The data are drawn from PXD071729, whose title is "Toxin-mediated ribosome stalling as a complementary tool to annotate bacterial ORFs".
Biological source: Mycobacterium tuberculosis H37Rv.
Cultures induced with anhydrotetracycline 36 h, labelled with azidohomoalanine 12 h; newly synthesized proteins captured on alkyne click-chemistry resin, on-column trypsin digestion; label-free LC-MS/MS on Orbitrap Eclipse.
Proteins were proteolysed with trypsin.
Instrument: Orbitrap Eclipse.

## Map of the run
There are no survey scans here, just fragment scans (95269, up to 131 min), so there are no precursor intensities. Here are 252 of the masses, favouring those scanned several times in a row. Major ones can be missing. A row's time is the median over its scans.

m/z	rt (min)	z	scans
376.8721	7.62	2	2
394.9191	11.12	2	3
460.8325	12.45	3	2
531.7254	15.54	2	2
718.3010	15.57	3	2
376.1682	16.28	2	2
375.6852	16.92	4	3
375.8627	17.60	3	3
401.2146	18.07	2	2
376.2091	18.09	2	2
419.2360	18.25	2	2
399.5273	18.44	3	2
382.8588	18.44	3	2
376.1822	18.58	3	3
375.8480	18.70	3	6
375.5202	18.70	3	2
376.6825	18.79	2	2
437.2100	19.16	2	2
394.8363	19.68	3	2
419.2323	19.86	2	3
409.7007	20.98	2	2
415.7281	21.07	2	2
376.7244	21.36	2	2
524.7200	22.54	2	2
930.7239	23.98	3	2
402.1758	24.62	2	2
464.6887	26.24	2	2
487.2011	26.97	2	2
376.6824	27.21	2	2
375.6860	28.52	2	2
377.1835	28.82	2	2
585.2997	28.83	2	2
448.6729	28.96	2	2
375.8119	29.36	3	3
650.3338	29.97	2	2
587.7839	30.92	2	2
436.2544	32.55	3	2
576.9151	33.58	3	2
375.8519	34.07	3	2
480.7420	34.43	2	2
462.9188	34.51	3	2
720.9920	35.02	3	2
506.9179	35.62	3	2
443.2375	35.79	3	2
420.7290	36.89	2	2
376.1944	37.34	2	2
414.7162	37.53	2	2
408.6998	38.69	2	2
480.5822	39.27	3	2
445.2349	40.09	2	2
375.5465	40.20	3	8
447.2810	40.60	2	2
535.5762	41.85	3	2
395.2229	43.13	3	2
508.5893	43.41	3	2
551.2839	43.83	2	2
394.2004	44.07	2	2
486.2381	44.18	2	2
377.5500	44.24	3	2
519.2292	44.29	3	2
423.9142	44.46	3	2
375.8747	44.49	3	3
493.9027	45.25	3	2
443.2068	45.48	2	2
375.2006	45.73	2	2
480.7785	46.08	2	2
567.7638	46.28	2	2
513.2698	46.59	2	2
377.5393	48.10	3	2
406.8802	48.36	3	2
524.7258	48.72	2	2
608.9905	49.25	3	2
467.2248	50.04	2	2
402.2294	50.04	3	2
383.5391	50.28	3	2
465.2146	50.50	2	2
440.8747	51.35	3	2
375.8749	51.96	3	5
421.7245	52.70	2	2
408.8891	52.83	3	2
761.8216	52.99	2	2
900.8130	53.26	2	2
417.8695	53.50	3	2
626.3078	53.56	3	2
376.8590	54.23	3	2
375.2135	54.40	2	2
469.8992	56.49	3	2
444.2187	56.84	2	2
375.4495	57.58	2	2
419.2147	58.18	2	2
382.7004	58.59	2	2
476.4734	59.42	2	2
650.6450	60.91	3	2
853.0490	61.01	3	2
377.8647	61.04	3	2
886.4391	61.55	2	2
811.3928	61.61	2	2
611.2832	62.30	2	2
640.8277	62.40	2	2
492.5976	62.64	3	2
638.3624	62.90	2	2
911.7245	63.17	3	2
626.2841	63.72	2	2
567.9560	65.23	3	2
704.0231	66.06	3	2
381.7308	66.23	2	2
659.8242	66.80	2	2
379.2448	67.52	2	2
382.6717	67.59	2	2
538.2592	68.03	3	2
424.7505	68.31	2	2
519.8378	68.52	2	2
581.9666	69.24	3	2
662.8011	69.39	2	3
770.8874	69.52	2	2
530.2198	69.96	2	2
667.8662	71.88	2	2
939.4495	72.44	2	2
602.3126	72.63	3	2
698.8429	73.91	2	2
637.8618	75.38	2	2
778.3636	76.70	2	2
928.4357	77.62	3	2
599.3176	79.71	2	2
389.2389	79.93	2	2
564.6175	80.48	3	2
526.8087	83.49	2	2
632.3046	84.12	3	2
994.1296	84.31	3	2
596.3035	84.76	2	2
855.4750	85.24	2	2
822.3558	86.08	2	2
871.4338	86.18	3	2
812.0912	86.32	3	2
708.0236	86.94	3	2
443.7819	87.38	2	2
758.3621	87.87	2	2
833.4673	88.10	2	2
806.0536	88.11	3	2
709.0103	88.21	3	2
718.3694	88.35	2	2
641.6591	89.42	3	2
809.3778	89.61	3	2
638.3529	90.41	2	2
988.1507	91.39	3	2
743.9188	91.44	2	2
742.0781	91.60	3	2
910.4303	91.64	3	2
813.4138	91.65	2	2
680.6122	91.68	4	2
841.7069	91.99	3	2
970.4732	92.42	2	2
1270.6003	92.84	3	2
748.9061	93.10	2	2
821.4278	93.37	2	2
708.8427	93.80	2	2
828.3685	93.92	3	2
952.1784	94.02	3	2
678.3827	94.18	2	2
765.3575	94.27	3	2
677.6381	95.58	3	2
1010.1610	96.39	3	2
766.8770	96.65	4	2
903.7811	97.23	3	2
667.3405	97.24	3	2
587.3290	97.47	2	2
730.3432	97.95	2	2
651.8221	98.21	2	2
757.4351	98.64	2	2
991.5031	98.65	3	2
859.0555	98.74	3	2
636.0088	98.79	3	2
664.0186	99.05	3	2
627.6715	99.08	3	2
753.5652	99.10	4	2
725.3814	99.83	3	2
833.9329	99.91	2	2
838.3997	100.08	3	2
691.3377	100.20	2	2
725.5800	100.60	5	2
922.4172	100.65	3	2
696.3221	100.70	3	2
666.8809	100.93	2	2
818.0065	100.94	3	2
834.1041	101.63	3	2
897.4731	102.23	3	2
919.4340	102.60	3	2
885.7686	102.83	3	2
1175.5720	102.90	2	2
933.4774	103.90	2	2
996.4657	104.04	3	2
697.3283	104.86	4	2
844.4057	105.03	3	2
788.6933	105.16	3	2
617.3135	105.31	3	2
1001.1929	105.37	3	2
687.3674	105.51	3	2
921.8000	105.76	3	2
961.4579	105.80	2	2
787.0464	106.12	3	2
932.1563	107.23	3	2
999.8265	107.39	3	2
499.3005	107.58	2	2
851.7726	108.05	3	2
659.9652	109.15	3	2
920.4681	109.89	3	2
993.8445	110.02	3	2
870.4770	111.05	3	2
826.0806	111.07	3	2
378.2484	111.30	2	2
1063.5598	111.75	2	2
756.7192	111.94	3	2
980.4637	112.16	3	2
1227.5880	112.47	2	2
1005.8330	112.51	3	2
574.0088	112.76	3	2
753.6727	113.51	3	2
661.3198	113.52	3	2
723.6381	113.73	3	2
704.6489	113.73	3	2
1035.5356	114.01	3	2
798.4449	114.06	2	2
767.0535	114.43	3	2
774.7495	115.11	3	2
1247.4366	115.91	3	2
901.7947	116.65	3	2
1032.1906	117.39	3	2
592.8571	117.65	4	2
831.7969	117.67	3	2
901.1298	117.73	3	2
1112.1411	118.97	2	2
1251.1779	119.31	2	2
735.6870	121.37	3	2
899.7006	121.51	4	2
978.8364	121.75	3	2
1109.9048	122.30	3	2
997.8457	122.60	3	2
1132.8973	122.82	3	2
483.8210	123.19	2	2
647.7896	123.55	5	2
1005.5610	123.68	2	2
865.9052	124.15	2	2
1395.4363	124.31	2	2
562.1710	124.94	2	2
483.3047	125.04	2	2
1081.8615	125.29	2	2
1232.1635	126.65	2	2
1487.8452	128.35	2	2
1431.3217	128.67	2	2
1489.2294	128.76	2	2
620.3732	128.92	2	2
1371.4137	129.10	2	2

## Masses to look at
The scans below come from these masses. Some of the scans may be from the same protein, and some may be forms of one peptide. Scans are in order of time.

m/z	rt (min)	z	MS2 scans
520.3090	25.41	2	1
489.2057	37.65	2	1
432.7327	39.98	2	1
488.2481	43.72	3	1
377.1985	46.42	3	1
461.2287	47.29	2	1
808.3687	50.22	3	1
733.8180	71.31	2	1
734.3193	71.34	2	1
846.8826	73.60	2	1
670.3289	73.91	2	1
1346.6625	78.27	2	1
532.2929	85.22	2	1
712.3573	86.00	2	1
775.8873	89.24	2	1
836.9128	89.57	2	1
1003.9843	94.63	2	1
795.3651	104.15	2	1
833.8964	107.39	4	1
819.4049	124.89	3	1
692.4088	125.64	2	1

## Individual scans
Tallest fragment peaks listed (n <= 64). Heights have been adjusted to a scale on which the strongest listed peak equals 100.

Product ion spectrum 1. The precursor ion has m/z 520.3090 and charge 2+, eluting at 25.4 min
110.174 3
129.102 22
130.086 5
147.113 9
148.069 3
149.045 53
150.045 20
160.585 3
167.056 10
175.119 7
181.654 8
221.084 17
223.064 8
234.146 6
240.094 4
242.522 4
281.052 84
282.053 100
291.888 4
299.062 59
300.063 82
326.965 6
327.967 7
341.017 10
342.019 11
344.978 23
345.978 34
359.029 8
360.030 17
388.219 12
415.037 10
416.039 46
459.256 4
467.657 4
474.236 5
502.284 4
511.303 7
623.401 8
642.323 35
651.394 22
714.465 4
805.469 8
Ranked matches:
* QVRPVAPGSK picked at isotope +1, probability 0.75
Protein: L-cysteine:1D-myo-inositol 2-amino-2-deoxy-alpha-D-glucopyranoside ligase (mshC, P9WJM9), if the peptide is right
Fragment assignments:
110.174 3 ?
129.102 22 y1-H2O
130.086 5 y1-NH3
147.113 9 y1
148.069 3 ?
149.045 53 ?
150.045 20 ?
160.585 3 ?
167.056 10 ?
175.119 7 ?
181.654 8 ?
221.084 17 ?
223.064 8 ?
234.146 6 y2
240.094 4 ?
242.522 4 ?
281.052 84 ?
282.053 100 ?
291.888 4 ?
299.062 59 ?
300.063 82 ?
326.965 6 ?
327.967 7 ?
341.017 10 ?
342.019 11 ?
344.978 23 ?
345.978 34 ?
359.029 8 ?
360.030 17 ?
388.219 12 y4
415.037 10 ?
416.039 46 ?
459.256 4 y5
467.657 4 ?
474.236 5 ?
502.284 4 ?
511.303 7 ?
623.401 8 a6
642.323 35 ?
651.394 22 b6
714.465 4 ?
805.469 8 b8

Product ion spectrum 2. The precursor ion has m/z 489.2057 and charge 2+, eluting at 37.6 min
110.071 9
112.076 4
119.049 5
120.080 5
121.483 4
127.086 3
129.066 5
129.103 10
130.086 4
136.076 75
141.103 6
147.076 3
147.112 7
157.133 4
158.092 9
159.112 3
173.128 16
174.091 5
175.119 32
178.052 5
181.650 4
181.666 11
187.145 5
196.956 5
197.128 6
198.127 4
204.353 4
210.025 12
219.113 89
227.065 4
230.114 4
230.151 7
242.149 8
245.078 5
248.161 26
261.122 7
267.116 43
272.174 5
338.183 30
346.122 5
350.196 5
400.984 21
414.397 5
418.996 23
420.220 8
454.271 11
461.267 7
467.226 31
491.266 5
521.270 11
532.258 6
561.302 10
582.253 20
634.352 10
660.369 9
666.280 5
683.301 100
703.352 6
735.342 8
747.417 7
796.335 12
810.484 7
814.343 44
Ranked matches:
* YMTDEYR, probability 0.99
Protein: Triple specificity protein phosphatase PtpB (ptpB, I6WXK4)
Fragment assignments:
110.071 9 ?
112.076 4 ?
119.049 5 ?
120.080 5 ?
121.483 4 ?
127.086 3 ?
129.066 5 ?
129.103 10 ?
130.086 4 ?
136.076 75 Y immonium
141.103 6 ?
147.076 3 ?
147.112 7 ?
157.133 4 ?
158.092 9 y1-NH3
159.112 3 ?
173.128 16 ?
174.091 5 ?
175.119 32 y1
178.052 5 ?
181.650 4 ?
181.666 11 ?
187.145 5 ?
196.956 5 ?
197.128 6 ?
198.127 4 ?
204.353 4 ?
210.025 12 ?
219.113 89 ?
227.065 4 internal DE-H2O
230.114 4 ?
230.151 7 ?
242.149 8 ?
245.078 5 internal DE
248.161 26 ?
261.122 7 ?
267.116 43 a2
272.174 5 ?
338.183 30 y2
346.122 5 ?
350.196 5 ?
400.984 21 ?
414.397 5 ?
418.996 23 ?
420.220 8 ?
454.271 11 ?
461.267 7 ?
467.226 31 y3
491.266 5 ?
521.270 11 ?
532.258 6 ?
561.302 10 ?
582.253 20 y4
634.352 10 ?
660.369 9 ?
666.280 5 y5-NH3
683.301 100 y5
703.352 6 ?
735.342 8 ?
747.417 7 ?
796.335 12 y6-H2O
810.484 7 ?
814.343 44 y6

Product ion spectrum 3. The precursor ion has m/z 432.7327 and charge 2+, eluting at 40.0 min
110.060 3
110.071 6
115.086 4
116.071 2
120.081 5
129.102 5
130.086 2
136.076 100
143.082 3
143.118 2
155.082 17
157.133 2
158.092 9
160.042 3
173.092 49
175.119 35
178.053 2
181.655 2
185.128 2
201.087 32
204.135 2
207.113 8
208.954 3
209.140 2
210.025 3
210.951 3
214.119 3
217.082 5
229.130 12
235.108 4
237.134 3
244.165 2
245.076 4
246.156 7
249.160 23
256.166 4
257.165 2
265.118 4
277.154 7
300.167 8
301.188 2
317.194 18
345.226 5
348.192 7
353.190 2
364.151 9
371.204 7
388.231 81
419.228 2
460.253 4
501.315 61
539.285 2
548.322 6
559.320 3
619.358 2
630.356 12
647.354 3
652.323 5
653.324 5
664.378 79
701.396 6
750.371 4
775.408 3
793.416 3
Ranked matches:
* AEYLAAAR, probability 0.99
Protein: Triple specificity protein phosphatase PtpB (ptpB, I6WXK4)
Fragment assignments:
110.060 3 ?
110.071 6 ?
115.086 4 internal AA-CO
116.071 2 ?
120.081 5 ?
129.102 5 ?
130.086 2 ?
136.076 100 Y immonium
143.082 3 internal AA
143.118 2 ?
155.082 17 ?
157.133 2 internal LA-CO
158.092 9 y1-NH3
160.042 3 ?
173.092 49 a2
175.119 35 y1
178.053 2 ?
181.655 2 ?
185.128 2 internal LA
201.087 32 b2
204.135 2 ?
207.113 8 ?
208.954 3 ?
209.140 2 ?
210.025 3 ?
210.951 3 ?
214.119 3 internal AAA
217.082 5 ?
229.130 12 y2-NH3
235.108 4 ?
237.134 3 ?
244.165 2 ?
245.076 4 ?
246.156 7 y2
249.160 23 internal YL-CO
256.166 4 internal LAA
257.165 2 ?
265.118 4 ?
277.154 7 internal YL
300.167 8 y3-NH3
301.188 2 ?
317.194 18 y3
345.226 5 ?
348.192 7 internal YLA
353.190 2 ?
364.151 9 b3
371.204 7 y4-NH3
388.231 81 y4
419.228 2 internal YLAA
460.253 4 ?
501.315 61 y5
539.285 2 ?
548.322 6 ?
559.320 3 ?
619.358 2 ?
630.356 12 ?
647.354 3 y6-NH3
652.323 5 ?
653.324 5 ?
664.378 79 y6
701.396 6 ?
750.371 4 ?
775.408 3 y7-H2O
793.416 3 y7

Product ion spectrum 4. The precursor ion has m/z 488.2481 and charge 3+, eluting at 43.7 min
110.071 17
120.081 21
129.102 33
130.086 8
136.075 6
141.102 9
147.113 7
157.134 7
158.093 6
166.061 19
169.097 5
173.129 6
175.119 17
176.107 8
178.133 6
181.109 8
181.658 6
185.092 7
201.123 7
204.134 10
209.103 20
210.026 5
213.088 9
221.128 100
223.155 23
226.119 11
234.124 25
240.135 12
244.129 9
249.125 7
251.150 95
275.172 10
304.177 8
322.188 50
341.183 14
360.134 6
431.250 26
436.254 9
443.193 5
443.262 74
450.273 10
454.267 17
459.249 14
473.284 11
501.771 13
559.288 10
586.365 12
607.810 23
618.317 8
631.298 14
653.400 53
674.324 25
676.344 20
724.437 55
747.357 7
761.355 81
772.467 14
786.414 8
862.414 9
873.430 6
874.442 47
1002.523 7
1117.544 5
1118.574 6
Ranked matches:
* TFPDKLSGGEQQR, probability 0.99
Protein: Uncharacterized ABC transporter ATP-binding protein Rv0986 (Rv0986, P9WQK1)
Fragment assignments:
110.071 17 ?
120.081 21 F immonium
129.102 33 ?
130.086 8 ?
136.075 6 ?
141.102 9 ?
147.113 7 ?
157.134 7 ?
158.093 6 y1-NH3
166.061 19 ?
169.097 5 ?
173.129 6 ?
175.119 17 y1
176.107 8 ?
178.133 6 ?
181.109 8 ?
181.658 6 ?
185.092 7 ?
201.123 7 ?
204.134 10 ?
209.103 20 ?
210.026 5 ?
213.088 9 ?
221.128 100 a2
223.155 23 ?
226.119 11 ?
234.124 25 ?
240.135 12 ?
244.129 9 ?
249.125 7 b2
251.150 95 ?
275.172 10 ?
304.177 8 ?
322.188 50 ?
341.183 14 internal PDK
360.134 6 ?
431.250 26 ?
436.254 9 ?
443.193 5 b4-H2O
443.262 74 ?
450.273 10 ?
454.267 17 internal PDKL
459.249 14 ?
473.284 11 ?
501.771 13 y9^2
559.288 10 y10^2
586.365 12 ?
607.810 23 y11^2
618.317 8 ?
631.298 14 ?
653.400 53 ?
674.324 25 y6
676.344 20 ?
724.437 55 ?
747.357 7 ?
761.355 81 y7
772.467 14 ?
786.414 8 ?
862.414 9 ?
873.430 6 ?
874.442 47 y8
1002.523 7 y9
1117.544 5 y10
1118.574 6 ?
Likely also present: LHAPLPAAGK/2 at m/z 487.79, with 147.113 y1 | 204.134 y2 | 251.150 b2 | 275.172 y3 | 322.188 b3 | 443.262 y5 | 653.400 y7 | 724.437 y8

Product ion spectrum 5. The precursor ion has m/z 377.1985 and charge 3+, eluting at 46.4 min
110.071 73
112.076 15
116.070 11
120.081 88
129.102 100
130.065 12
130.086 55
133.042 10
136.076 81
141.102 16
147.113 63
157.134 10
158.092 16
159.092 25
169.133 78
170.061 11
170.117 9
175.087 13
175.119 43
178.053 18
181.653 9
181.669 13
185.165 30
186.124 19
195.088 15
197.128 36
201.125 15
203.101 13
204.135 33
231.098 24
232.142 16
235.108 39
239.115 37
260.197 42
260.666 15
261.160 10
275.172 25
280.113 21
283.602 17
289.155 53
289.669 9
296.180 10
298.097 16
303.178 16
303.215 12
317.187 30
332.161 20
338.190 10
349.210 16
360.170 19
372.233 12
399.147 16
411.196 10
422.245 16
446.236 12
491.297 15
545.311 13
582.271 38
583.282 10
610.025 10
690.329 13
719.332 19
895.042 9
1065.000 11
Ranked matches:
* PVLTHC(+57.02)FAGK, probability 0.99
Protein: Triple specificity protein phosphatase PtpB (ptpB, I6WXK4)
Fragment assignments:
110.071 73 H immonium
112.076 15 ?
116.070 11 ?
120.081 88 F immonium
129.102 100 y1-H2O
130.065 12 ?
130.086 55 y1-NH3
133.042 10 C(cam) immonium
136.076 81 ?
141.102 16 ?
147.113 63 y1
157.134 10 ?
158.092 16 ?
159.092 25 ?
169.133 78 a2
170.061 11 ?
170.117 9 ?
175.087 13 ?
175.119 43 ?
178.053 18 ?
181.653 9 ?
181.669 13 ?
185.165 30 ?
186.124 19 y2-H2O
195.088 15 ?
197.128 36 b2
201.125 15 ?
203.101 13 ?
204.135 33 y2
231.098 24 ?
232.142 16 ?
235.108 39 ?
239.115 37 ?
260.197 42 ?
260.666 15 ?
261.160 10 ?
275.172 25 y3
280.113 21 ?
283.602 17 ?
289.155 53 ?
289.669 9 ?
296.180 10 ?
298.097 16 ?
303.178 16 ?
303.215 12 ?
317.187 30 ?
332.161 20 ?
338.190 10 ?
349.210 16 ?
360.170 19 y6^2
372.233 12 ?
399.147 16 internal THC(+57.02)
411.196 10 ?
422.245 16 y4
446.236 12 ?
491.297 15 ?
545.311 13 ?
582.271 38 y5
583.282 10 ?
610.025 10 ?
690.329 13 b6-H2O
719.332 19 y6
895.042 9 ?
1065.000 11 ?

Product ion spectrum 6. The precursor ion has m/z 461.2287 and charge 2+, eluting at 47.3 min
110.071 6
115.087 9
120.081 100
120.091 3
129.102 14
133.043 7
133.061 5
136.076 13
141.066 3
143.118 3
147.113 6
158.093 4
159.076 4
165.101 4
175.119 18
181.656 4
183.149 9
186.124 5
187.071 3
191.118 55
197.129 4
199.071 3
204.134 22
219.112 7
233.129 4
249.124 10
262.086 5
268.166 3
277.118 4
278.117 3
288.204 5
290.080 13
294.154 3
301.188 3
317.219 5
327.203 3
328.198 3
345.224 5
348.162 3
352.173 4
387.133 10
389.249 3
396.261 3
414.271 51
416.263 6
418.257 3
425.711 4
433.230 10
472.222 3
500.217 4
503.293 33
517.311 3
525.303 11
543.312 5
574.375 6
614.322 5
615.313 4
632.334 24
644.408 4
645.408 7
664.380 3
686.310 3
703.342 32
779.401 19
Ranked matches:
* AFC(+57.02)EPIGK, probability 0.99
Protein: Possible molybdopterin biosynthesis protein MoeW (moeW, P95234)
Fragment assignments:
110.071 6 ?
115.087 9 ?
120.081 100 F immonium
120.091 3 ?
129.102 14 y1-H2O
133.043 7 C(cam) immonium
133.061 5 ?
136.076 13 ?
141.066 3 ?
143.118 3 ?
147.113 6 y1
158.093 4 ?
159.076 4 ?
165.101 4 ?
175.119 18 ?
181.656 4 ?
183.149 9 ?
186.124 5 y2-H2O
187.071 3 ?
191.118 55 a2
197.129 4 ?
199.071 3 ?
204.134 22 y2
219.112 7 b2
233.129 4 ?
249.124 10 ?
262.086 5 internal C(+57.02)E-CO
268.166 3 internal PIG
277.118 4 ?
278.117 3 ?
288.204 5 ?
290.080 13 internal C(+57.02)E
294.154 3 ?
301.188 3 ?
317.219 5 y3
327.203 3 ?
328.198 3 ?
345.224 5 ?
348.162 3 ?
352.173 4 y6^2
387.133 10 internal C(+57.02)EP
389.249 3 ?
396.261 3 y4-H2O
414.271 51 y4
416.263 6 ?
418.257 3 ?
425.711 4 y7^2
433.230 10 ?
472.222 3 ?
500.217 4 internal C(+57.02)EPI
503.293 33 ?
517.311 3 ?
525.303 11 y5-H2O
543.312 5 y5
574.375 6 ?
614.322 5 ?
615.313 4 ?
632.334 24 ?
644.408 4 ?
645.408 7 ?
664.380 3 ?
686.310 3 y6-NH3
703.342 32 y6
779.401 19 ?
Likely also present: AAFESAGIR/2 at m/z 461.24, with 175.119 y1 | 288.204 y2 | 345.224 y3 | 416.263 y4 | 503.293 y5 | 632.334 y6 | 779.401 y7

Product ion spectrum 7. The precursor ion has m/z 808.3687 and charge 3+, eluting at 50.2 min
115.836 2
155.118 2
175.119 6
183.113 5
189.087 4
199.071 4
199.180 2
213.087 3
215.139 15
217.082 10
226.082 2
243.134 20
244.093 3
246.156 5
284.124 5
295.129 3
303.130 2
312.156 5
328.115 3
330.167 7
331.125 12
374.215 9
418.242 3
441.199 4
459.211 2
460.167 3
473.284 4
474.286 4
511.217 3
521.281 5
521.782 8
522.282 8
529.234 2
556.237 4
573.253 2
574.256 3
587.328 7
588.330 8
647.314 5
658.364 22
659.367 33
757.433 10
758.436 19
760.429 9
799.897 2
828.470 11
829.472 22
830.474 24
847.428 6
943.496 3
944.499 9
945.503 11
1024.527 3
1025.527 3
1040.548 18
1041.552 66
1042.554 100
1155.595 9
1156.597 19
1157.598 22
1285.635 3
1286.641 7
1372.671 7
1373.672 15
Ranked matches:
* LLTNDGSNGESGESSQSINDAATR, probability 0.60
Protein: Triple specificity protein phosphatase PtpB (ptpB, I6WXK4), if the peptide is right
Fragment assignments:
115.836 2 ?
155.118 2 ?
175.119 6 y1
183.113 5 ?
189.087 4 ?
199.071 4 ?
199.180 2 a2
213.087 3 ?
215.139 15 ?
217.082 10 ?
226.082 2 ?
243.134 20 ?
244.093 3 ?
246.156 5 ?
284.124 5 ?
295.129 3 ?
303.130 2 ?
312.156 5 ?
328.115 3 ?
330.167 7 ?
331.125 12 ?
374.215 9 ?
418.242 3 y4
441.199 4 ?
459.211 2 ?
460.167 3 ?
473.284 4 ?
474.286 4 ?
511.217 3 ?
521.281 5 ?
521.782 8 ?
522.282 8 ?
529.234 2 ?
556.237 4 ?
573.253 2 ?
574.256 3 ?
587.328 7 ?
588.330 8 ?
647.314 5 y6
658.364 22 ?
659.367 33 ?
757.433 10 ?
758.436 19 ?
760.429 9 ?
799.897 2 ?
828.470 11 ?
829.472 22 ?
830.474 24 ?
847.428 6 y8
943.496 3 ?
944.499 9 ?
945.503 11 ?
1024.527 3 ?
1025.527 3 ?
1040.548 18 ?
1041.552 66 ?
1042.554 100 ?
1155.595 9 ?
1156.597 19 ?
1157.598 22 ?
1285.635 3 ?
1286.641 7 ?
1372.671 7 ?
1373.672 15 ?
Likely also present: IESENPDAVANVQAR/2 at m/z 806.90, with 243.134 b2 | 246.156 y2 | 330.167 b3 | 374.215 y3 | 459.211 b4 | 473.284 y4 | 573.253 b5 | 587.328 y5 | 658.364 y6 | 757.433 y7 | 828.470 y8 | 943.496 y9 | 1040.548 y10

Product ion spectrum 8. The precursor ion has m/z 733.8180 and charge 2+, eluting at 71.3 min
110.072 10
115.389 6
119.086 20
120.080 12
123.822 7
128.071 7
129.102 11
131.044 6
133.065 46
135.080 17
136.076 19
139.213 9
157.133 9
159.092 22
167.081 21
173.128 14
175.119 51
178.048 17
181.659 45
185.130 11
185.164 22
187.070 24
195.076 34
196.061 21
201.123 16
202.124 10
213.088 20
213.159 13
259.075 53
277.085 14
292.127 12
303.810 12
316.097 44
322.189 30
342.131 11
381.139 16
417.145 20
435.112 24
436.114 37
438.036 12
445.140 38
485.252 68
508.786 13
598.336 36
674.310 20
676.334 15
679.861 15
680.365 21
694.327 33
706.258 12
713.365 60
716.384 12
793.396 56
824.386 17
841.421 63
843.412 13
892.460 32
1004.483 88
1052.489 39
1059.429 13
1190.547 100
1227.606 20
Ranked matches:
* EM(+15.99)GEYQDIYFR, probability 0.99
Protein: L-cysteine:1D-myo-inositol 2-amino-2-deoxy-alpha-D-glucopyranoside ligase (mshC, P9WJM9)
Fragment assignments:
110.072 10 ?
115.389 6 ?
119.086 20 ?
120.080 12 F immonium
123.822 7 ?
128.071 7 ?
129.102 11 ?
131.044 6 ?
133.065 46 ?
135.080 17 ?
136.076 19 Y immonium
139.213 9 ?
157.133 9 ?
159.092 22 ?
167.081 21 ?
173.128 14 ?
175.119 51 y1
178.048 17 ?
181.659 45 ?
185.130 11 ?
185.164 22 ?
187.070 24 internal GE
195.076 34 ?
196.061 21 ?
201.123 16 ?
202.124 10 ?
213.088 20 b2-CH4SO
213.159 13 ?
259.075 53 b2-H2O
277.085 14 b2
292.127 12 internal YQ
303.810 12 ?
316.097 44 b3-H2O
322.189 30 y2
342.131 11 ?
381.139 16 ?
417.145 20 ?
435.112 24 ?
436.114 37 ?
438.036 12 ?
445.140 38 b4-H2O
485.252 68 y3
508.786 13 ?
598.336 36 y4
674.310 20 ?
676.334 15 ?
679.861 15 ?
680.365 21 ?
694.327 33 ?
706.258 12 ?
713.365 60 y5
716.384 12 ?
793.396 56 ?
824.386 17 y6-NH3
841.421 63 y6
843.412 13 ?
892.460 32 ?
1004.483 88 y7
1052.489 39 ?
1059.429 13 ?
1190.547 100 y9
1227.606 20 ?

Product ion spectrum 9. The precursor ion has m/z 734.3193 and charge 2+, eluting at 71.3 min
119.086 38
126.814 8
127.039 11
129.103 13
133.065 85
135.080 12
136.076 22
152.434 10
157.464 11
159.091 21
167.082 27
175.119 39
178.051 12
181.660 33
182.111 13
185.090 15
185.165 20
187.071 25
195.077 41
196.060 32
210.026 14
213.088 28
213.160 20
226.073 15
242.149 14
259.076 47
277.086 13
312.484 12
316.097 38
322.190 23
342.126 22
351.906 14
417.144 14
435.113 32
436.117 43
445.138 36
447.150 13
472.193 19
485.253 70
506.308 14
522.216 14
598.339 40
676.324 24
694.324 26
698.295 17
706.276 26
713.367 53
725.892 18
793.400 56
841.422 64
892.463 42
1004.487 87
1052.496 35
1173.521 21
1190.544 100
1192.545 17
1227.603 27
Ranked matches:
* EM(+15.99)GEYQDIYFR picked at isotope +1, probability 0.99
Protein: L-cysteine:1D-myo-inositol 2-amino-2-deoxy-alpha-D-glucopyranoside ligase (mshC, P9WJM9)
Fragment assignments:
119.086 38 ?
126.814 8 ?
127.039 11 ?
129.103 13 ?
133.065 85 ?
135.080 12 ?
136.076 22 Y immonium
152.434 10 ?
157.464 11 ?
159.091 21 ?
167.082 27 ?
175.119 39 y1
178.051 12 ?
181.660 33 ?
182.111 13 ?
185.090 15 ?
185.165 20 ?
187.071 25 ?
195.077 41 ?
196.060 32 ?
210.026 14 ?
213.088 28 b2-CH4SO
213.160 20 ?
226.073 15 ?
242.149 14 ?
259.076 47 b2-H2O
277.086 13 b2
312.484 12 ?
316.097 38 b3-H2O
322.190 23 y2
342.126 22 ?
351.906 14 ?
417.144 14 ?
435.113 32 ?
436.117 43 ?
445.138 36 b4-H2O
447.150 13 ?
472.193 19 ?
485.253 70 y3
506.308 14 ?
522.216 14 ?
598.339 40 y4
676.324 24 ?
694.324 26 ?
698.295 17 ?
706.276 26 ?
713.367 53 y5
725.892 18 ?
793.400 56 ?
841.422 64 y6
892.463 42 ?
1004.487 87 y7
1052.496 35 ?
1173.521 21 y9-NH3
1190.544 100 y9
1192.545 17 ?
1227.603 27 ?

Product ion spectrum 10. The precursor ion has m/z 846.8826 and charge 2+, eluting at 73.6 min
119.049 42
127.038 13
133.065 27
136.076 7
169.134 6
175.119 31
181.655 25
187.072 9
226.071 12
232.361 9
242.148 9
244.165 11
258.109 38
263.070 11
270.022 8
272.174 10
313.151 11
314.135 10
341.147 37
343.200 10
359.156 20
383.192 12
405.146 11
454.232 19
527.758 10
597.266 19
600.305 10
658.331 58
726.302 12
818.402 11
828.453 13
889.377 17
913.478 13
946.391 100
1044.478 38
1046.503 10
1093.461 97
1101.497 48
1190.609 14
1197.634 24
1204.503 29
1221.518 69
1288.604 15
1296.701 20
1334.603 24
Ranked matches:
* ADATLQFGYESGYDR, probability 0.99
Protein: L-cysteine:1D-myo-inositol 2-amino-2-deoxy-alpha-D-glucopyranoside ligase (mshC, P9WJM9)
Fragment assignments:
119.049 42 ?
127.038 13 ?
133.065 27 ?
136.076 7 Y immonium
169.134 6 ?
175.119 31 y1
181.655 25 ?
187.072 9 b2
226.071 12 ?
232.361 9 ?
242.148 9 internal LQ
244.165 11 ?
258.109 38 b3
263.070 11 ?
270.022 8 ?
272.174 10 ?
313.151 11 ?
314.135 10 ?
341.147 37 b4-H2O
343.200 10 internal TLQ
359.156 20 b4
383.192 12 ?
405.146 11 ?
454.232 19 b5-H2O
527.758 10 ?
597.266 19 y5
600.305 10 b6
658.331 58 ?
726.302 12 y6
818.402 11 ?
828.453 13 ?
889.377 17 y7
913.478 13 ?
946.391 100 y8
1044.478 38 ?
1046.503 10 ?
1093.461 97 y9
1101.497 48 ?
1190.609 14 ?
1197.634 24 ?
1204.503 29 ?
1221.518 69 y10
1288.604 15 ?
1296.701 20 ?
1334.603 24 y11

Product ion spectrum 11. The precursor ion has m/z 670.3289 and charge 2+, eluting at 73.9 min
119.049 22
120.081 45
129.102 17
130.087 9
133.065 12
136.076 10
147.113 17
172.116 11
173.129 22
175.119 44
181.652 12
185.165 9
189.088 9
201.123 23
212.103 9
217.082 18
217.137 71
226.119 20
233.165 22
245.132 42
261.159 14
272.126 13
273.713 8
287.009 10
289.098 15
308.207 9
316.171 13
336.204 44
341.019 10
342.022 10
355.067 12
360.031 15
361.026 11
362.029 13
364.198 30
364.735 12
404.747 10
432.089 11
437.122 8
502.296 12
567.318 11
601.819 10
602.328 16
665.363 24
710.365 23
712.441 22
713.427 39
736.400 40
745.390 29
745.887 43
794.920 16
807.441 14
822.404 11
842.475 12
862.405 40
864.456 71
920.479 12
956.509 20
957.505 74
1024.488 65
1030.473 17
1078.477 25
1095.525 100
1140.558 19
Ranked matches:
* MLAC(+57.02)GAAYVIDR, probability 0.99
Protein: L-cysteine:1D-myo-inositol 2-amino-2-deoxy-alpha-D-glucopyranoside ligase (mshC, P9WJM9)
Fragment assignments:
119.049 22 ?
120.081 45 ?
129.102 17 ?
130.087 9 ?
133.065 12 ?
136.076 10 Y immonium
147.113 17 ?
172.116 11 ?
173.129 22 ?
175.119 44 y1
181.652 12 ?
185.165 9 ?
189.088 9 ?
201.123 23 ?
212.103 9 ?
217.082 18 ?
217.137 71 a2
226.119 20 ?
233.165 22 ?
245.132 42 b2
261.159 14 ?
272.126 13 ?
273.713 8 ?
287.009 10 ?
289.098 15 internal AC(+57.02)G
308.207 9 ?
316.171 13 b3
336.204 44 ?
341.019 10 ?
342.022 10 ?
355.067 12 ?
360.031 15 ?
361.026 11 ?
362.029 13 ?
364.198 30 ?
364.735 12 ?
404.747 10 ?
432.089 11 ?
437.122 8 ?
502.296 12 y4
567.318 11 ?
601.819 10 ?
602.328 16 ?
665.363 24 y5
710.365 23 ?
712.441 22 ?
713.427 39 ?
736.400 40 y6
745.390 29 ?
745.887 43 ?
794.920 16 ?
807.441 14 y7
822.404 11 ?
842.475 12 ?
862.405 40 ?
864.456 71 y8
920.479 12 ?
956.509 20 ?
957.505 74 ?
1024.488 65 y9
1030.473 17 ?
1078.477 25 ?
1095.525 100 y10
1140.558 19 ?

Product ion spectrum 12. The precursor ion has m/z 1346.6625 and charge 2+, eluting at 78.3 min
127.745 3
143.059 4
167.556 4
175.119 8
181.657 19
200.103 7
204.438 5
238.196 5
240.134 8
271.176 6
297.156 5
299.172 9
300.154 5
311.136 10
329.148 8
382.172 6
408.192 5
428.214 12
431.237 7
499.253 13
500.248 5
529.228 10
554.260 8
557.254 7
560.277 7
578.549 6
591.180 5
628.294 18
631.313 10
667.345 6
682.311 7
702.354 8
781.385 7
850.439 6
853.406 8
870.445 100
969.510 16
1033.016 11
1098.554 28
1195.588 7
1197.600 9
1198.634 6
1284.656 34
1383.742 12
Ranked matches:
* AGAVEAEPAAGAGEQVSVEVPAAAENAAR, probability 0.99
Protein: Electron transfer flavoprotein subunit alpha (etfA, P9WNG9)
Fragment assignments:
127.745 3 ?
143.059 4 ?
167.556 4 ?
175.119 8 y1
181.657 19 ?
200.103 7 b3
204.438 5 ?
238.196 5 ?
240.134 8 internal PAA
271.176 6 a4
297.156 5 internal PAAG
299.172 9 b4
300.154 5 internal AVE
311.136 10 ?
329.148 8 ?
382.172 6 ?
408.192 5 ?
428.214 12 b5
431.237 7 y4
499.253 13 b6
500.248 5 ?
529.228 10 ?
554.260 8 internal PAAAEN
557.254 7 ?
560.277 7 y5
578.549 6 ?
591.180 5 ?
628.294 18 b7
631.313 10 y6
667.345 6 ?
682.311 7 ?
702.354 8 y7
781.385 7 ?
850.439 6 ?
853.406 8 y9-NH3
870.445 100 y9
969.510 16 y10
1033.016 11 y22^2
1098.554 28 y11
1195.588 7 ?
1197.600 9 ?
1198.634 6 ?
1284.656 34 y13
1383.742 12 y14

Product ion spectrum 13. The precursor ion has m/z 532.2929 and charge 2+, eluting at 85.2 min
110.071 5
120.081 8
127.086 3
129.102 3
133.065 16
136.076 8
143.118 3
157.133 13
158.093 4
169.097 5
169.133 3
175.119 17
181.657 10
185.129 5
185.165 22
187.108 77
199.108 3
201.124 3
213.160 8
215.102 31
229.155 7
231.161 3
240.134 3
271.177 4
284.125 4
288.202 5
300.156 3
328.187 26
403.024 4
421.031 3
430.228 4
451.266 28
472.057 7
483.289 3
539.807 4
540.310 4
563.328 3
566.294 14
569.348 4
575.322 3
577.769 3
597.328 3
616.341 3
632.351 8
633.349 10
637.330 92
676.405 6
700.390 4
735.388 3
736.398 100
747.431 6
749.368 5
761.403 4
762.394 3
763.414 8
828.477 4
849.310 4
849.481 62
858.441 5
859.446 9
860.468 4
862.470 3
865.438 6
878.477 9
Ranked matches:
* DVIVADYLR, probability 0.99
Protein: Triple specificity protein phosphatase PtpB (ptpB, I6WXK4)
Fragment assignments:
110.071 5 ?
120.081 8 ?
127.086 3 ?
129.102 3 ?
133.065 16 ?
136.076 8 Y immonium
143.118 3 ?
157.133 13 ?
158.093 4 y1-NH3
169.097 5 ?
169.133 3 ?
175.119 17 y1
181.657 10 ?
185.129 5 ?
185.165 22 internal VI-CO
187.108 77 a2
199.108 3 ?
201.124 3 ?
213.160 8 internal VI
215.102 31 b2
229.155 7 ?
231.161 3 ?
240.134 3 ?
271.177 4 y2-NH3
284.125 4 ?
288.202 5 y2
300.156 3 ?
328.187 26 b3
403.024 4 ?
421.031 3 ?
430.228 4 ?
451.266 28 y3
472.057 7 ?
483.289 3 ?
539.807 4 ?
540.310 4 ?
563.328 3 ?
566.294 14 y4
569.348 4 ?
575.322 3 ?
577.769 3 ?
597.328 3 ?
616.341 3 ?
632.351 8 ?
633.349 10 ?
637.330 92 y5
676.405 6 ?
700.390 4 ?
735.388 3 ?
736.398 100 y6
747.431 6 ?
749.368 5 ?
761.403 4 ?
762.394 3 ?
763.414 8 ?
828.477 4 ?
849.310 4 ?
849.481 62 y7
858.441 5 ?
859.446 9 ?
860.468 4 ?
862.470 3 ?
865.438 6 ?
878.477 9 ?

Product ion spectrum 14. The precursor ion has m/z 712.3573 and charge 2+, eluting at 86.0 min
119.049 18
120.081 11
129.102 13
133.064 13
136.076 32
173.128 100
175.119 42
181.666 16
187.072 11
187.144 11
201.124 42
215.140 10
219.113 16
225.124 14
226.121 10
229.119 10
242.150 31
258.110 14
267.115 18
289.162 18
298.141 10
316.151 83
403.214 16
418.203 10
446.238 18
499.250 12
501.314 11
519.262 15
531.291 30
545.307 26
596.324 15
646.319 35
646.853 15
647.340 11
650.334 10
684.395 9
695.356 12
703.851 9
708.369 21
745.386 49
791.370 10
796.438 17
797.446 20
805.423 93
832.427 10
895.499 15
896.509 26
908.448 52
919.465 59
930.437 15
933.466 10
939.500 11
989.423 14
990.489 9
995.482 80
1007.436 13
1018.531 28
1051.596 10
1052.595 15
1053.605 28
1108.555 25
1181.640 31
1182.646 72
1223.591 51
Ranked matches:
* SIDLSYVDIENR, probability 0.99
Protein: Possible molybdopterin biosynthesis protein MoeW (moeW, P95234)
Fragment assignments:
119.049 18 ?
120.081 11 ?
129.102 13 ?
133.064 13 ?
136.076 32 Y immonium
173.128 100 a2
175.119 42 y1
181.666 16 ?
187.072 11 ?
187.144 11 ?
201.124 42 b2
215.140 10 ?
219.113 16 ?
225.124 14 ?
226.121 10 ?
229.119 10 internal ID
242.150 31 ?
258.110 14 ?
267.115 18 ?
289.162 18 y2
298.141 10 b3-H2O
316.151 83 b3
403.214 16 ?
418.203 10 y3
446.238 18 ?
499.250 12 ?
501.314 11 ?
519.262 15 ?
531.291 30 y4
545.307 26 ?
596.324 15 ?
646.319 35 y5
646.853 15 ?
647.340 11 ?
650.334 10 ?
684.395 9 ?
695.356 12 ?
703.851 9 precursor-NH3^2
708.369 21 ?
745.386 49 y6
791.370 10 ?
796.438 17 ?
797.446 20 ?
805.423 93 ?
832.427 10 ?
895.499 15 ?
896.509 26 ?
908.448 52 y7
919.465 59 ?
930.437 15 ?
933.466 10 ?
939.500 11 ?
989.423 14 ?
990.489 9 ?
995.482 80 y8
1007.436 13 ?
1018.531 28 ?
1051.596 10 ?
1052.595 15 ?
1053.605 28 ?
1108.555 25 y9
1181.640 31 ?
1182.646 72 ?
1223.591 51 y10

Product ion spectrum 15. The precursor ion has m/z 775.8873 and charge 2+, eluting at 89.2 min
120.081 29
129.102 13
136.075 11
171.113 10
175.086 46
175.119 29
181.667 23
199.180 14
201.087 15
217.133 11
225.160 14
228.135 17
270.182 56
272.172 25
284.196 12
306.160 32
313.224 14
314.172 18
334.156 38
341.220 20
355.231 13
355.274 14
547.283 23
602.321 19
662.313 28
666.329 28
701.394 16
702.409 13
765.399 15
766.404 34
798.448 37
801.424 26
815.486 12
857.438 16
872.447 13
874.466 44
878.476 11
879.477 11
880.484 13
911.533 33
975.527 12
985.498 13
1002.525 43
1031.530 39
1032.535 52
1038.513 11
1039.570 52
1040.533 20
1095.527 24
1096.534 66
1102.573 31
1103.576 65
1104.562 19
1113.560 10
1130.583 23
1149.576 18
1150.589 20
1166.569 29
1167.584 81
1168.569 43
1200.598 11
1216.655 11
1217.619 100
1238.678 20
Ranked matches:
* FWSQQVLDEATAR, probability 0.99
Protein: L-cysteine:1D-myo-inositol 2-amino-2-deoxy-alpha-D-glucopyranoside ligase (mshC, P9WJM9)
Fragment assignments:
120.081 29 F immonium
129.102 13 ?
136.075 11 ?
171.113 10 ?
175.086 46 ?
175.119 29 y1
181.667 23 ?
199.180 14 ?
201.087 15 ?
217.133 11 ?
225.160 14 ?
228.135 17 ?
270.182 56 ?
272.172 25 ?
284.196 12 ?
306.160 32 a2
313.224 14 ?
314.172 18 ?
334.156 38 b2
341.220 20 internal QVL
355.231 13 ?
355.274 14 ?
547.283 23 y5
602.321 19 ?
662.313 28 y6
666.329 28 ?
701.394 16 ?
702.409 13 ?
765.399 15 ?
766.404 34 ?
798.448 37 ?
801.424 26 ?
815.486 12 ?
857.438 16 y8-NH3
872.447 13 ?
874.466 44 y8
878.476 11 ?
879.477 11 ?
880.484 13 ?
911.533 33 ?
975.527 12 ?
985.498 13 y9-NH3
1002.525 43 y9
1031.530 39 ?
1032.535 52 ?
1038.513 11 ?
1039.570 52 ?
1040.533 20 ?
1095.527 24 ?
1096.534 66 ?
1102.573 31 ?
1103.576 65 ?
1104.562 19 ?
1113.560 10 y10-NH3
1130.583 23 y10
1149.576 18 ?
1150.589 20 ?
1166.569 29 ?
1167.584 81 ?
1168.569 43 ?
1200.598 11 y11-NH3
1216.655 11 ?
1217.619 100 y11
1238.678 20 ?
Likely also present: VGLIAGC(+57.02)LVTSGVM(+15.99)R/2 at m/z 774.92, with 270.182 b3 | 666.329 y6 | 765.399 y7 | 878.476 y8 | 1038.513 y9 | 1095.527 y10 | 1166.569 y11

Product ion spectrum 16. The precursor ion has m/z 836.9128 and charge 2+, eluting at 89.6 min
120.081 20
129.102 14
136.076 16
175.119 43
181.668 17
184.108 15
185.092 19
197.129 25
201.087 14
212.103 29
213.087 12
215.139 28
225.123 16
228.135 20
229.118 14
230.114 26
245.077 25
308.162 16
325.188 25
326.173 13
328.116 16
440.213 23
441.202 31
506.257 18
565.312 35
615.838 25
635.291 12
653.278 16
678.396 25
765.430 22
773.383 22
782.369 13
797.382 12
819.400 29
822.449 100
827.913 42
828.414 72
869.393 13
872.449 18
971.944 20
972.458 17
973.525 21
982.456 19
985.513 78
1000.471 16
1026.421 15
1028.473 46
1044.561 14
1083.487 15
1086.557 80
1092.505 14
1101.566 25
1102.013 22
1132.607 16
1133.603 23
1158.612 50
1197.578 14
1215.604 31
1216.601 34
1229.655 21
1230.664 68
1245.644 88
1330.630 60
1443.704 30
Ranked matches:
* QTIDETYGSLGGYLR, probability 0.99
Protein: Triple specificity protein phosphatase PtpB (ptpB, I6WXK4)
Fragment assignments:
120.081 20 ?
129.102 14 ?
136.076 16 Y immonium
175.119 43 y1
181.668 17 ?
184.108 15 ?
185.092 19 ?
197.129 25 internal TI-H2O
201.087 14 ?
212.103 29 b2-H2O
213.087 12 b2-NH3
215.139 28 internal TI
225.123 16 ?
228.135 20 internal LGG
229.118 14 internal ID
230.114 26 b2
245.077 25 internal DE
308.162 16 ?
325.188 25 b3-H2O
326.173 13 b3-NH3
328.116 16 ?
440.213 23 b4-H2O
441.202 31 b4-NH3
506.257 18 ?
565.312 35 y5
615.838 25 ?
635.291 12 ?
653.278 16 ?
678.396 25 y6
765.430 22 y7
773.383 22 ?
782.369 13 ?
797.382 12 ?
819.400 29 ?
822.449 100 y8
827.913 42 precursor-H2O^2
828.414 72 precursor-H2O^2 M+1
869.393 13 ?
872.449 18 ?
971.944 20 ?
972.458 17 ?
973.525 21 ?
982.456 19 ?
985.513 78 y9
1000.471 16 ?
1026.421 15 ?
1028.473 46 ?
1044.561 14 ?
1083.487 15 ?
1086.557 80 y10
1092.505 14 ?
1101.566 25 ?
1102.013 22 ?
1132.607 16 ?
1133.603 23 ?
1158.612 50 ?
1197.578 14 ?
1215.604 31 y11
1216.601 34 y11 M+1
1229.655 21 ?
1230.664 68 ?
1245.644 88 ?
1330.630 60 y12
1443.704 30 y13

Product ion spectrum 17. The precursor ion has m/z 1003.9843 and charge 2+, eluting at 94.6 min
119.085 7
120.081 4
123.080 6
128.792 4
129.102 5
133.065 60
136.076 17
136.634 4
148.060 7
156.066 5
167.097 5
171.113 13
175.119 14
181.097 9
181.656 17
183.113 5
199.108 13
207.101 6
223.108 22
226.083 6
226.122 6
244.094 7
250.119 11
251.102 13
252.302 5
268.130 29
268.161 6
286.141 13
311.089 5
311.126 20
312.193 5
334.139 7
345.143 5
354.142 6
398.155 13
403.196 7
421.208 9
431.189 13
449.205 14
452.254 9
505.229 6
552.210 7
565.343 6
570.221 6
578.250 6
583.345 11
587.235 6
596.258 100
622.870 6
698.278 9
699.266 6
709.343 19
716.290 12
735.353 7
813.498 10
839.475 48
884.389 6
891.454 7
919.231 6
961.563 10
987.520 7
Ranked matches:
* ENQTDQPASTILLPTSYE, probability 0.90
Protein: Uncharacterized ABC transporter ATP-binding protein Rv0986 (Rv0986, P9WQK1)
Fragment assignments:
119.085 7 ?
120.081 4 ?
123.080 6 ?
128.792 4 ?
129.102 5 ?
133.065 60 ?
136.076 17 Y immonium
136.634 4 ?
148.060 7 y1
156.066 5 ?
167.097 5 ?
171.113 13 ?
175.119 14 ?
181.097 9 ?
181.656 17 ?
183.113 5 ?
199.108 13 ?
207.101 6 ?
223.108 22 ?
226.083 6 b2-H2O
226.122 6 ?
244.094 7 b2
250.119 11 ?
251.102 13 ?
252.302 5 ?
268.130 29 internal PTS-H2O
268.161 6 ?
286.141 13 internal PTS
311.089 5 ?
311.126 20 y2
312.193 5 internal LPT
334.139 7 ?
345.143 5 internal QTD
354.142 6 b3-H2O
398.155 13 y3
403.196 7 ?
421.208 9 ?
431.189 13 ?
449.205 14 internal PTSY
452.254 9 ?
505.229 6 ?
552.210 7 ?
565.343 6 ?
570.221 6 b5-H2O
578.250 6 y5-H2O
583.345 11 internal PASTIL
587.235 6 ?
596.258 100 y5
622.870 6 ?
698.278 9 b6-H2O
699.266 6 b6-NH3
709.343 19 y6
716.290 12 b6
735.353 7 ?
813.498 10 ?
839.475 48 ?
884.389 6 b8
891.454 7 ?
919.231 6 ?
961.563 10 ?
987.520 7 ?

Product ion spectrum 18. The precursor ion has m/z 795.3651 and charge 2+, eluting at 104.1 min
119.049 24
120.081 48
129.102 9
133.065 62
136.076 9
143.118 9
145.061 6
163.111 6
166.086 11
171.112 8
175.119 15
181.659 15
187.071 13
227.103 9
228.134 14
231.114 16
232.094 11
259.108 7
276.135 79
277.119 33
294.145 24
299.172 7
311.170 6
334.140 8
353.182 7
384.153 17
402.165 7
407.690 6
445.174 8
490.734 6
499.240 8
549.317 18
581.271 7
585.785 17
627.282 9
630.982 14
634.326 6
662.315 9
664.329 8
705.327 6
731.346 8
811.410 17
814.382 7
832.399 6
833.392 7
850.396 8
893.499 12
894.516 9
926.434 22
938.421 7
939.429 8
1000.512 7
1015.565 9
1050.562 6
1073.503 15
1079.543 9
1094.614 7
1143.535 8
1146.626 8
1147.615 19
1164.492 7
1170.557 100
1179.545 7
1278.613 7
Ranked matches:
* SGSSTPFDFDGFLGR, probability 0.99
Protein: Antitoxin ParD1 (parD1, P9WIJ7)
Fragment assignments:
119.049 24 ?
120.081 48 F immonium
129.102 9 ?
133.065 62 ?
136.076 9 ?
143.118 9 ?
145.061 6 b2
163.111 6 ?
166.086 11 ?
171.112 8 ?
175.119 15 y1
181.659 15 ?
187.071 13 ?
227.103 9 ?
228.134 14 ?
231.114 16 ?
232.094 11 b3
259.108 7 ?
276.135 79 ?
277.119 33 ?
294.145 24 ?
299.172 7 ?
311.170 6 ?
334.140 8 ?
353.182 7 ?
384.153 17 ?
402.165 7 b5-H2O
407.690 6 ?
445.174 8 ?
490.734 6 ?
499.240 8 ?
549.317 18 y5
581.271 7 ?
585.785 17 y10^2
627.282 9 ?
630.982 14 ?
634.326 6 ?
662.315 9 ?
664.329 8 y6
705.327 6 ?
731.346 8 ?
811.410 17 y7
814.382 7 ?
832.399 6 ?
833.392 7 ?
850.396 8 ?
893.499 12 ?
894.516 9 ?
926.434 22 y8
938.421 7 ?
939.429 8 ?
1000.512 7 ?
1015.565 9 ?
1050.562 6 ?
1073.503 15 y9
1079.543 9 ?
1094.614 7 ?
1143.535 8 ?
1146.626 8 ?
1147.615 19 ?
1164.492 7 ?
1170.557 100 y10
1179.545 7 ?
1278.613 7 ?

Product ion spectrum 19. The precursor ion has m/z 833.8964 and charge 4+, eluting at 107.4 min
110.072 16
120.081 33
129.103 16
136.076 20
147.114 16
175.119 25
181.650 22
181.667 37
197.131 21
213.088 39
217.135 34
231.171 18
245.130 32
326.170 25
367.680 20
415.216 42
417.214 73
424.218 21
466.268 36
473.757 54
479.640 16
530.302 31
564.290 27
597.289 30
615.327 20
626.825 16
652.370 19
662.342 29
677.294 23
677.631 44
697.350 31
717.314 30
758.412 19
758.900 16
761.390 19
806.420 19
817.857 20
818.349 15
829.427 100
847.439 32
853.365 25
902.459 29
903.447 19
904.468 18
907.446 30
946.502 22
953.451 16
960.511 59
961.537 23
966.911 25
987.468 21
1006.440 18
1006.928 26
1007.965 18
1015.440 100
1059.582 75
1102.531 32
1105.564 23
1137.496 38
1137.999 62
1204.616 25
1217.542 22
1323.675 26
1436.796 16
Ranked matches:
* VPDGIDVHLLPFPDLADDDADDSAPHETAFK, probability 0.90
Protein: Triple specificity protein phosphatase PtpB (ptpB, I6WXK4)
Fragment assignments:
110.072 16 H immonium
120.081 33 F immonium
129.103 16 y1-H2O
136.076 20 ?
147.114 16 y1
175.119 25 ?
181.650 22 ?
181.667 37 ?
197.131 21 b2
213.088 39 internal PD
217.135 34 internal PF-CO
231.171 18 ?
245.130 32 internal PF
326.170 25 internal PDL
367.680 20 ?
415.216 42 y7^2
417.214 73 b8^2
424.218 21 ?
466.268 36 y4
473.757 54 b9^2
479.640 16 ?
530.302 31 b10^2
564.290 27 ?
597.289 30 b6
615.327 20 ?
626.825 16 ?
652.370 19 b12^2
662.342 29 ?
677.294 23 y19^3
677.631 44 y19^3 M+1
697.350 31 ?
717.314 30 ?
758.412 19 b14^2
758.900 16 ?
761.390 19 ?
806.420 19 ?
817.857 20 ?
818.349 15 ?
829.427 100 y7
847.439 32 ?
853.365 25 ?
902.459 29 ?
903.447 19 ?
904.468 18 ?
907.446 30 ?
946.502 22 b9
953.451 16 ?
960.511 59 ?
961.537 23 ?
966.911 25 y18^2
987.468 21 ?
1006.440 18 y19-H2O^2
1006.928 26 y19-NH3^2
1007.965 18 ?
1015.440 100 y19^2
1059.582 75 b10
1102.531 32 y10
1105.564 23 ?
1137.496 38 y21^2
1137.999 62 y21^2 M+1
1204.616 25 ?
1217.542 22 y11
1323.675 26 ?
1436.796 16 ?

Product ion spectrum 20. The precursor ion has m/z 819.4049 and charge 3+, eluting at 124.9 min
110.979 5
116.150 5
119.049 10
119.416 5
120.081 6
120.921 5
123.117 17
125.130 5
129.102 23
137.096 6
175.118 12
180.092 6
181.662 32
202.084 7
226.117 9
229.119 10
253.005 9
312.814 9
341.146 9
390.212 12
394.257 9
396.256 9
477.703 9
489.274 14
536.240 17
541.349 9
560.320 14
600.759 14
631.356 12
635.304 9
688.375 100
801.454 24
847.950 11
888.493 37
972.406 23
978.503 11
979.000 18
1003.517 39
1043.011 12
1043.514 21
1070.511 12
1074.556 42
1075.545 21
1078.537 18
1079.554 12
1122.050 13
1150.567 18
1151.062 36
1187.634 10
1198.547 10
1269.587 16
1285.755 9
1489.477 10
Ranked matches:
* GVGSAENFSVVEALADSLGAAVGASR with a sodium ion in place of a proton (+21.982 Da); the site is not settled, probability 0.90
Protein: Electron transfer flavoprotein subunit alpha (etfA, P9WNG9)
Fragment assignments:
110.979 5 ?
116.150 5 ?
119.049 10 ?
119.416 5 ?
120.081 6 F immonium
120.921 5 ?
123.117 17 ?
125.130 5 ?
129.102 23 a2
137.096 6 ?
175.118 12 y1
180.092 6 ?
181.662 32 ?
202.084 7 ?
226.117 9 ?
229.119 10 ?
253.005 9 ?
312.814 9 ?
341.146 9 ?
390.212 12 y4
394.257 9 ?
396.256 9 ?
477.703 9 ?
489.274 14 y5
536.240 17 ?
541.349 9 ?
560.320 14 y6
600.759 14 ?
631.356 12 y7
635.304 9 ?
688.375 100 y8
801.454 24 y9
847.950 11 y18^2
888.493 37 y10
972.406 23 ?
978.503 11 y20^2
979.000 18 y20^2 M+1
1003.517 39 y11
1043.011 12 y21^2
1043.514 21 y21^2 M+1
1070.511 12 ?
1074.556 42 y12
1075.545 21 ?
1078.537 18 y22^2
1079.554 12 ?
1122.050 13 y23^2
1150.567 18 y24^2
1151.062 36 y24^2 M+1
1187.634 10 y13
1198.547 10 b12
1269.587 16 b13
1285.755 9 ?
1489.477 10 ?

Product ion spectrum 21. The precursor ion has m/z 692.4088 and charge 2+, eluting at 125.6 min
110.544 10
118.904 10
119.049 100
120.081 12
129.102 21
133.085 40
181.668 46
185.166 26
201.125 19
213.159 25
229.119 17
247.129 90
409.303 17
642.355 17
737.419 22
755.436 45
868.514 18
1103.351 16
Ranked matches:
* LVATAIDALLGVDL, probability 0.90
Protein: L-cysteine:1D-myo-inositol 2-amino-2-deoxy-alpha-D-glucopyranoside ligase (mshC, P9WJM9)
Fragment assignments:
110.544 10 ?
118.904 10 ?
119.049 100 ?
120.081 12 ?
129.102 21 ?
133.085 40 ?
181.668 46 ?
185.166 26 a2
201.125 19 ?
213.159 25 b2
229.119 17 y2-H2O
247.129 90 y2
409.303 17 ?
642.355 17 ?
737.419 22 b8-H2O
755.436 45 b8
868.514 18 b9
1103.351 16 ?

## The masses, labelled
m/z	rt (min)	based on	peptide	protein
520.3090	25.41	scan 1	QVRPVAPGSK picked at isotope +1 (uncertain)	mshC, if the peptide is right
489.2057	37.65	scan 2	YMTDEYR	ptpB
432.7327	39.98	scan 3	AEYLAAAR	ptpB
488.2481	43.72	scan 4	TFPDKLSGGEQQR	Rv0986
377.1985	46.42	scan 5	PVLTHC(+57.02)FAGK	ptpB
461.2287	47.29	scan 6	AFC(+57.02)EPIGK	moeW
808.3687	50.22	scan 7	LLTNDGSNGESGESSQSINDAATR (uncertain)	ptpB, if the peptide is right
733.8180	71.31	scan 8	EM(+15.99)GEYQDIYFR	mshC
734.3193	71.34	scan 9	EM(+15.99)GEYQDIYFR picked at isotope +1	mshC
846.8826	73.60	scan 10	ADATLQFGYESGYDR	mshC
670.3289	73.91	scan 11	MLAC(+57.02)GAAYVIDR	mshC
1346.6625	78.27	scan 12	AGAVEAEPAAGAGEQVSVEVPAAAENAAR	etfA
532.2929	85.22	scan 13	DVIVADYLR	ptpB
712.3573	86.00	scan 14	SIDLSYVDIENR	moeW
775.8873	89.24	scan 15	FWSQQVLDEATAR	mshC
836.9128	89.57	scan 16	QTIDETYGSLGGYLR	ptpB
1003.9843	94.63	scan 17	ENQTDQPASTILLPTSYE	Rv0986
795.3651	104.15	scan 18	SGSSTPFDFDGFLGR	parD1
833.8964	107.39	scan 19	VPDGIDVHLLPFPDLADDDADDSAPHETAFK	ptpB
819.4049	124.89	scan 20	GVGSAENFSVVEALADSLGAAVGASR and a sodium ion in place of a proton (+21.982 Da), position not fixed by the fragments	etfA
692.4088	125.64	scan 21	LVATAIDALLGVDL	mshC

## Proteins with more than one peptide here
- Scans 2, 3, 5, 13, 16 and 19: 6 peptides of Triple specificity protein phosphatase PtpB (ptpB, I6WXK4). These scans cover residues 69-99, 125-131, 155-164, 183-191 and 236-258 of its 276 residues. Scan 7 may belong here too.
- Scans 4 and 17: 2 peptides of Uncharacterized ABC transporter ATP-binding protein Rv0986 (Rv0986, P9WQK1). These scans cover residues 142-154 and 231-248 of its 248 residues.
- Scans 6 and 14: 2 peptides of Possible molybdopterin biosynthesis protein MoeW (moeW, P95234). These scans cover residues 116-123 and 216-227 of its 318 residues.
- Scans 8, 9, 10, 11, 15 and 21: 5 peptides of L-cysteine:1D-myo-inositol 2-amino-2-deoxy-alpha-D-glucopyranoside ligase (mshC, P9WJM9). These scans cover residues 143-180, 329-341 and 401-414 of its 414 residues. Scan 1 may belong here too.
- Scans 12 and 20: 2 peptides of Electron transfer flavoprotein subunit alpha (etfA, P9WNG9). These scans cover residues 152-180 and 207-232 of its 318 residues.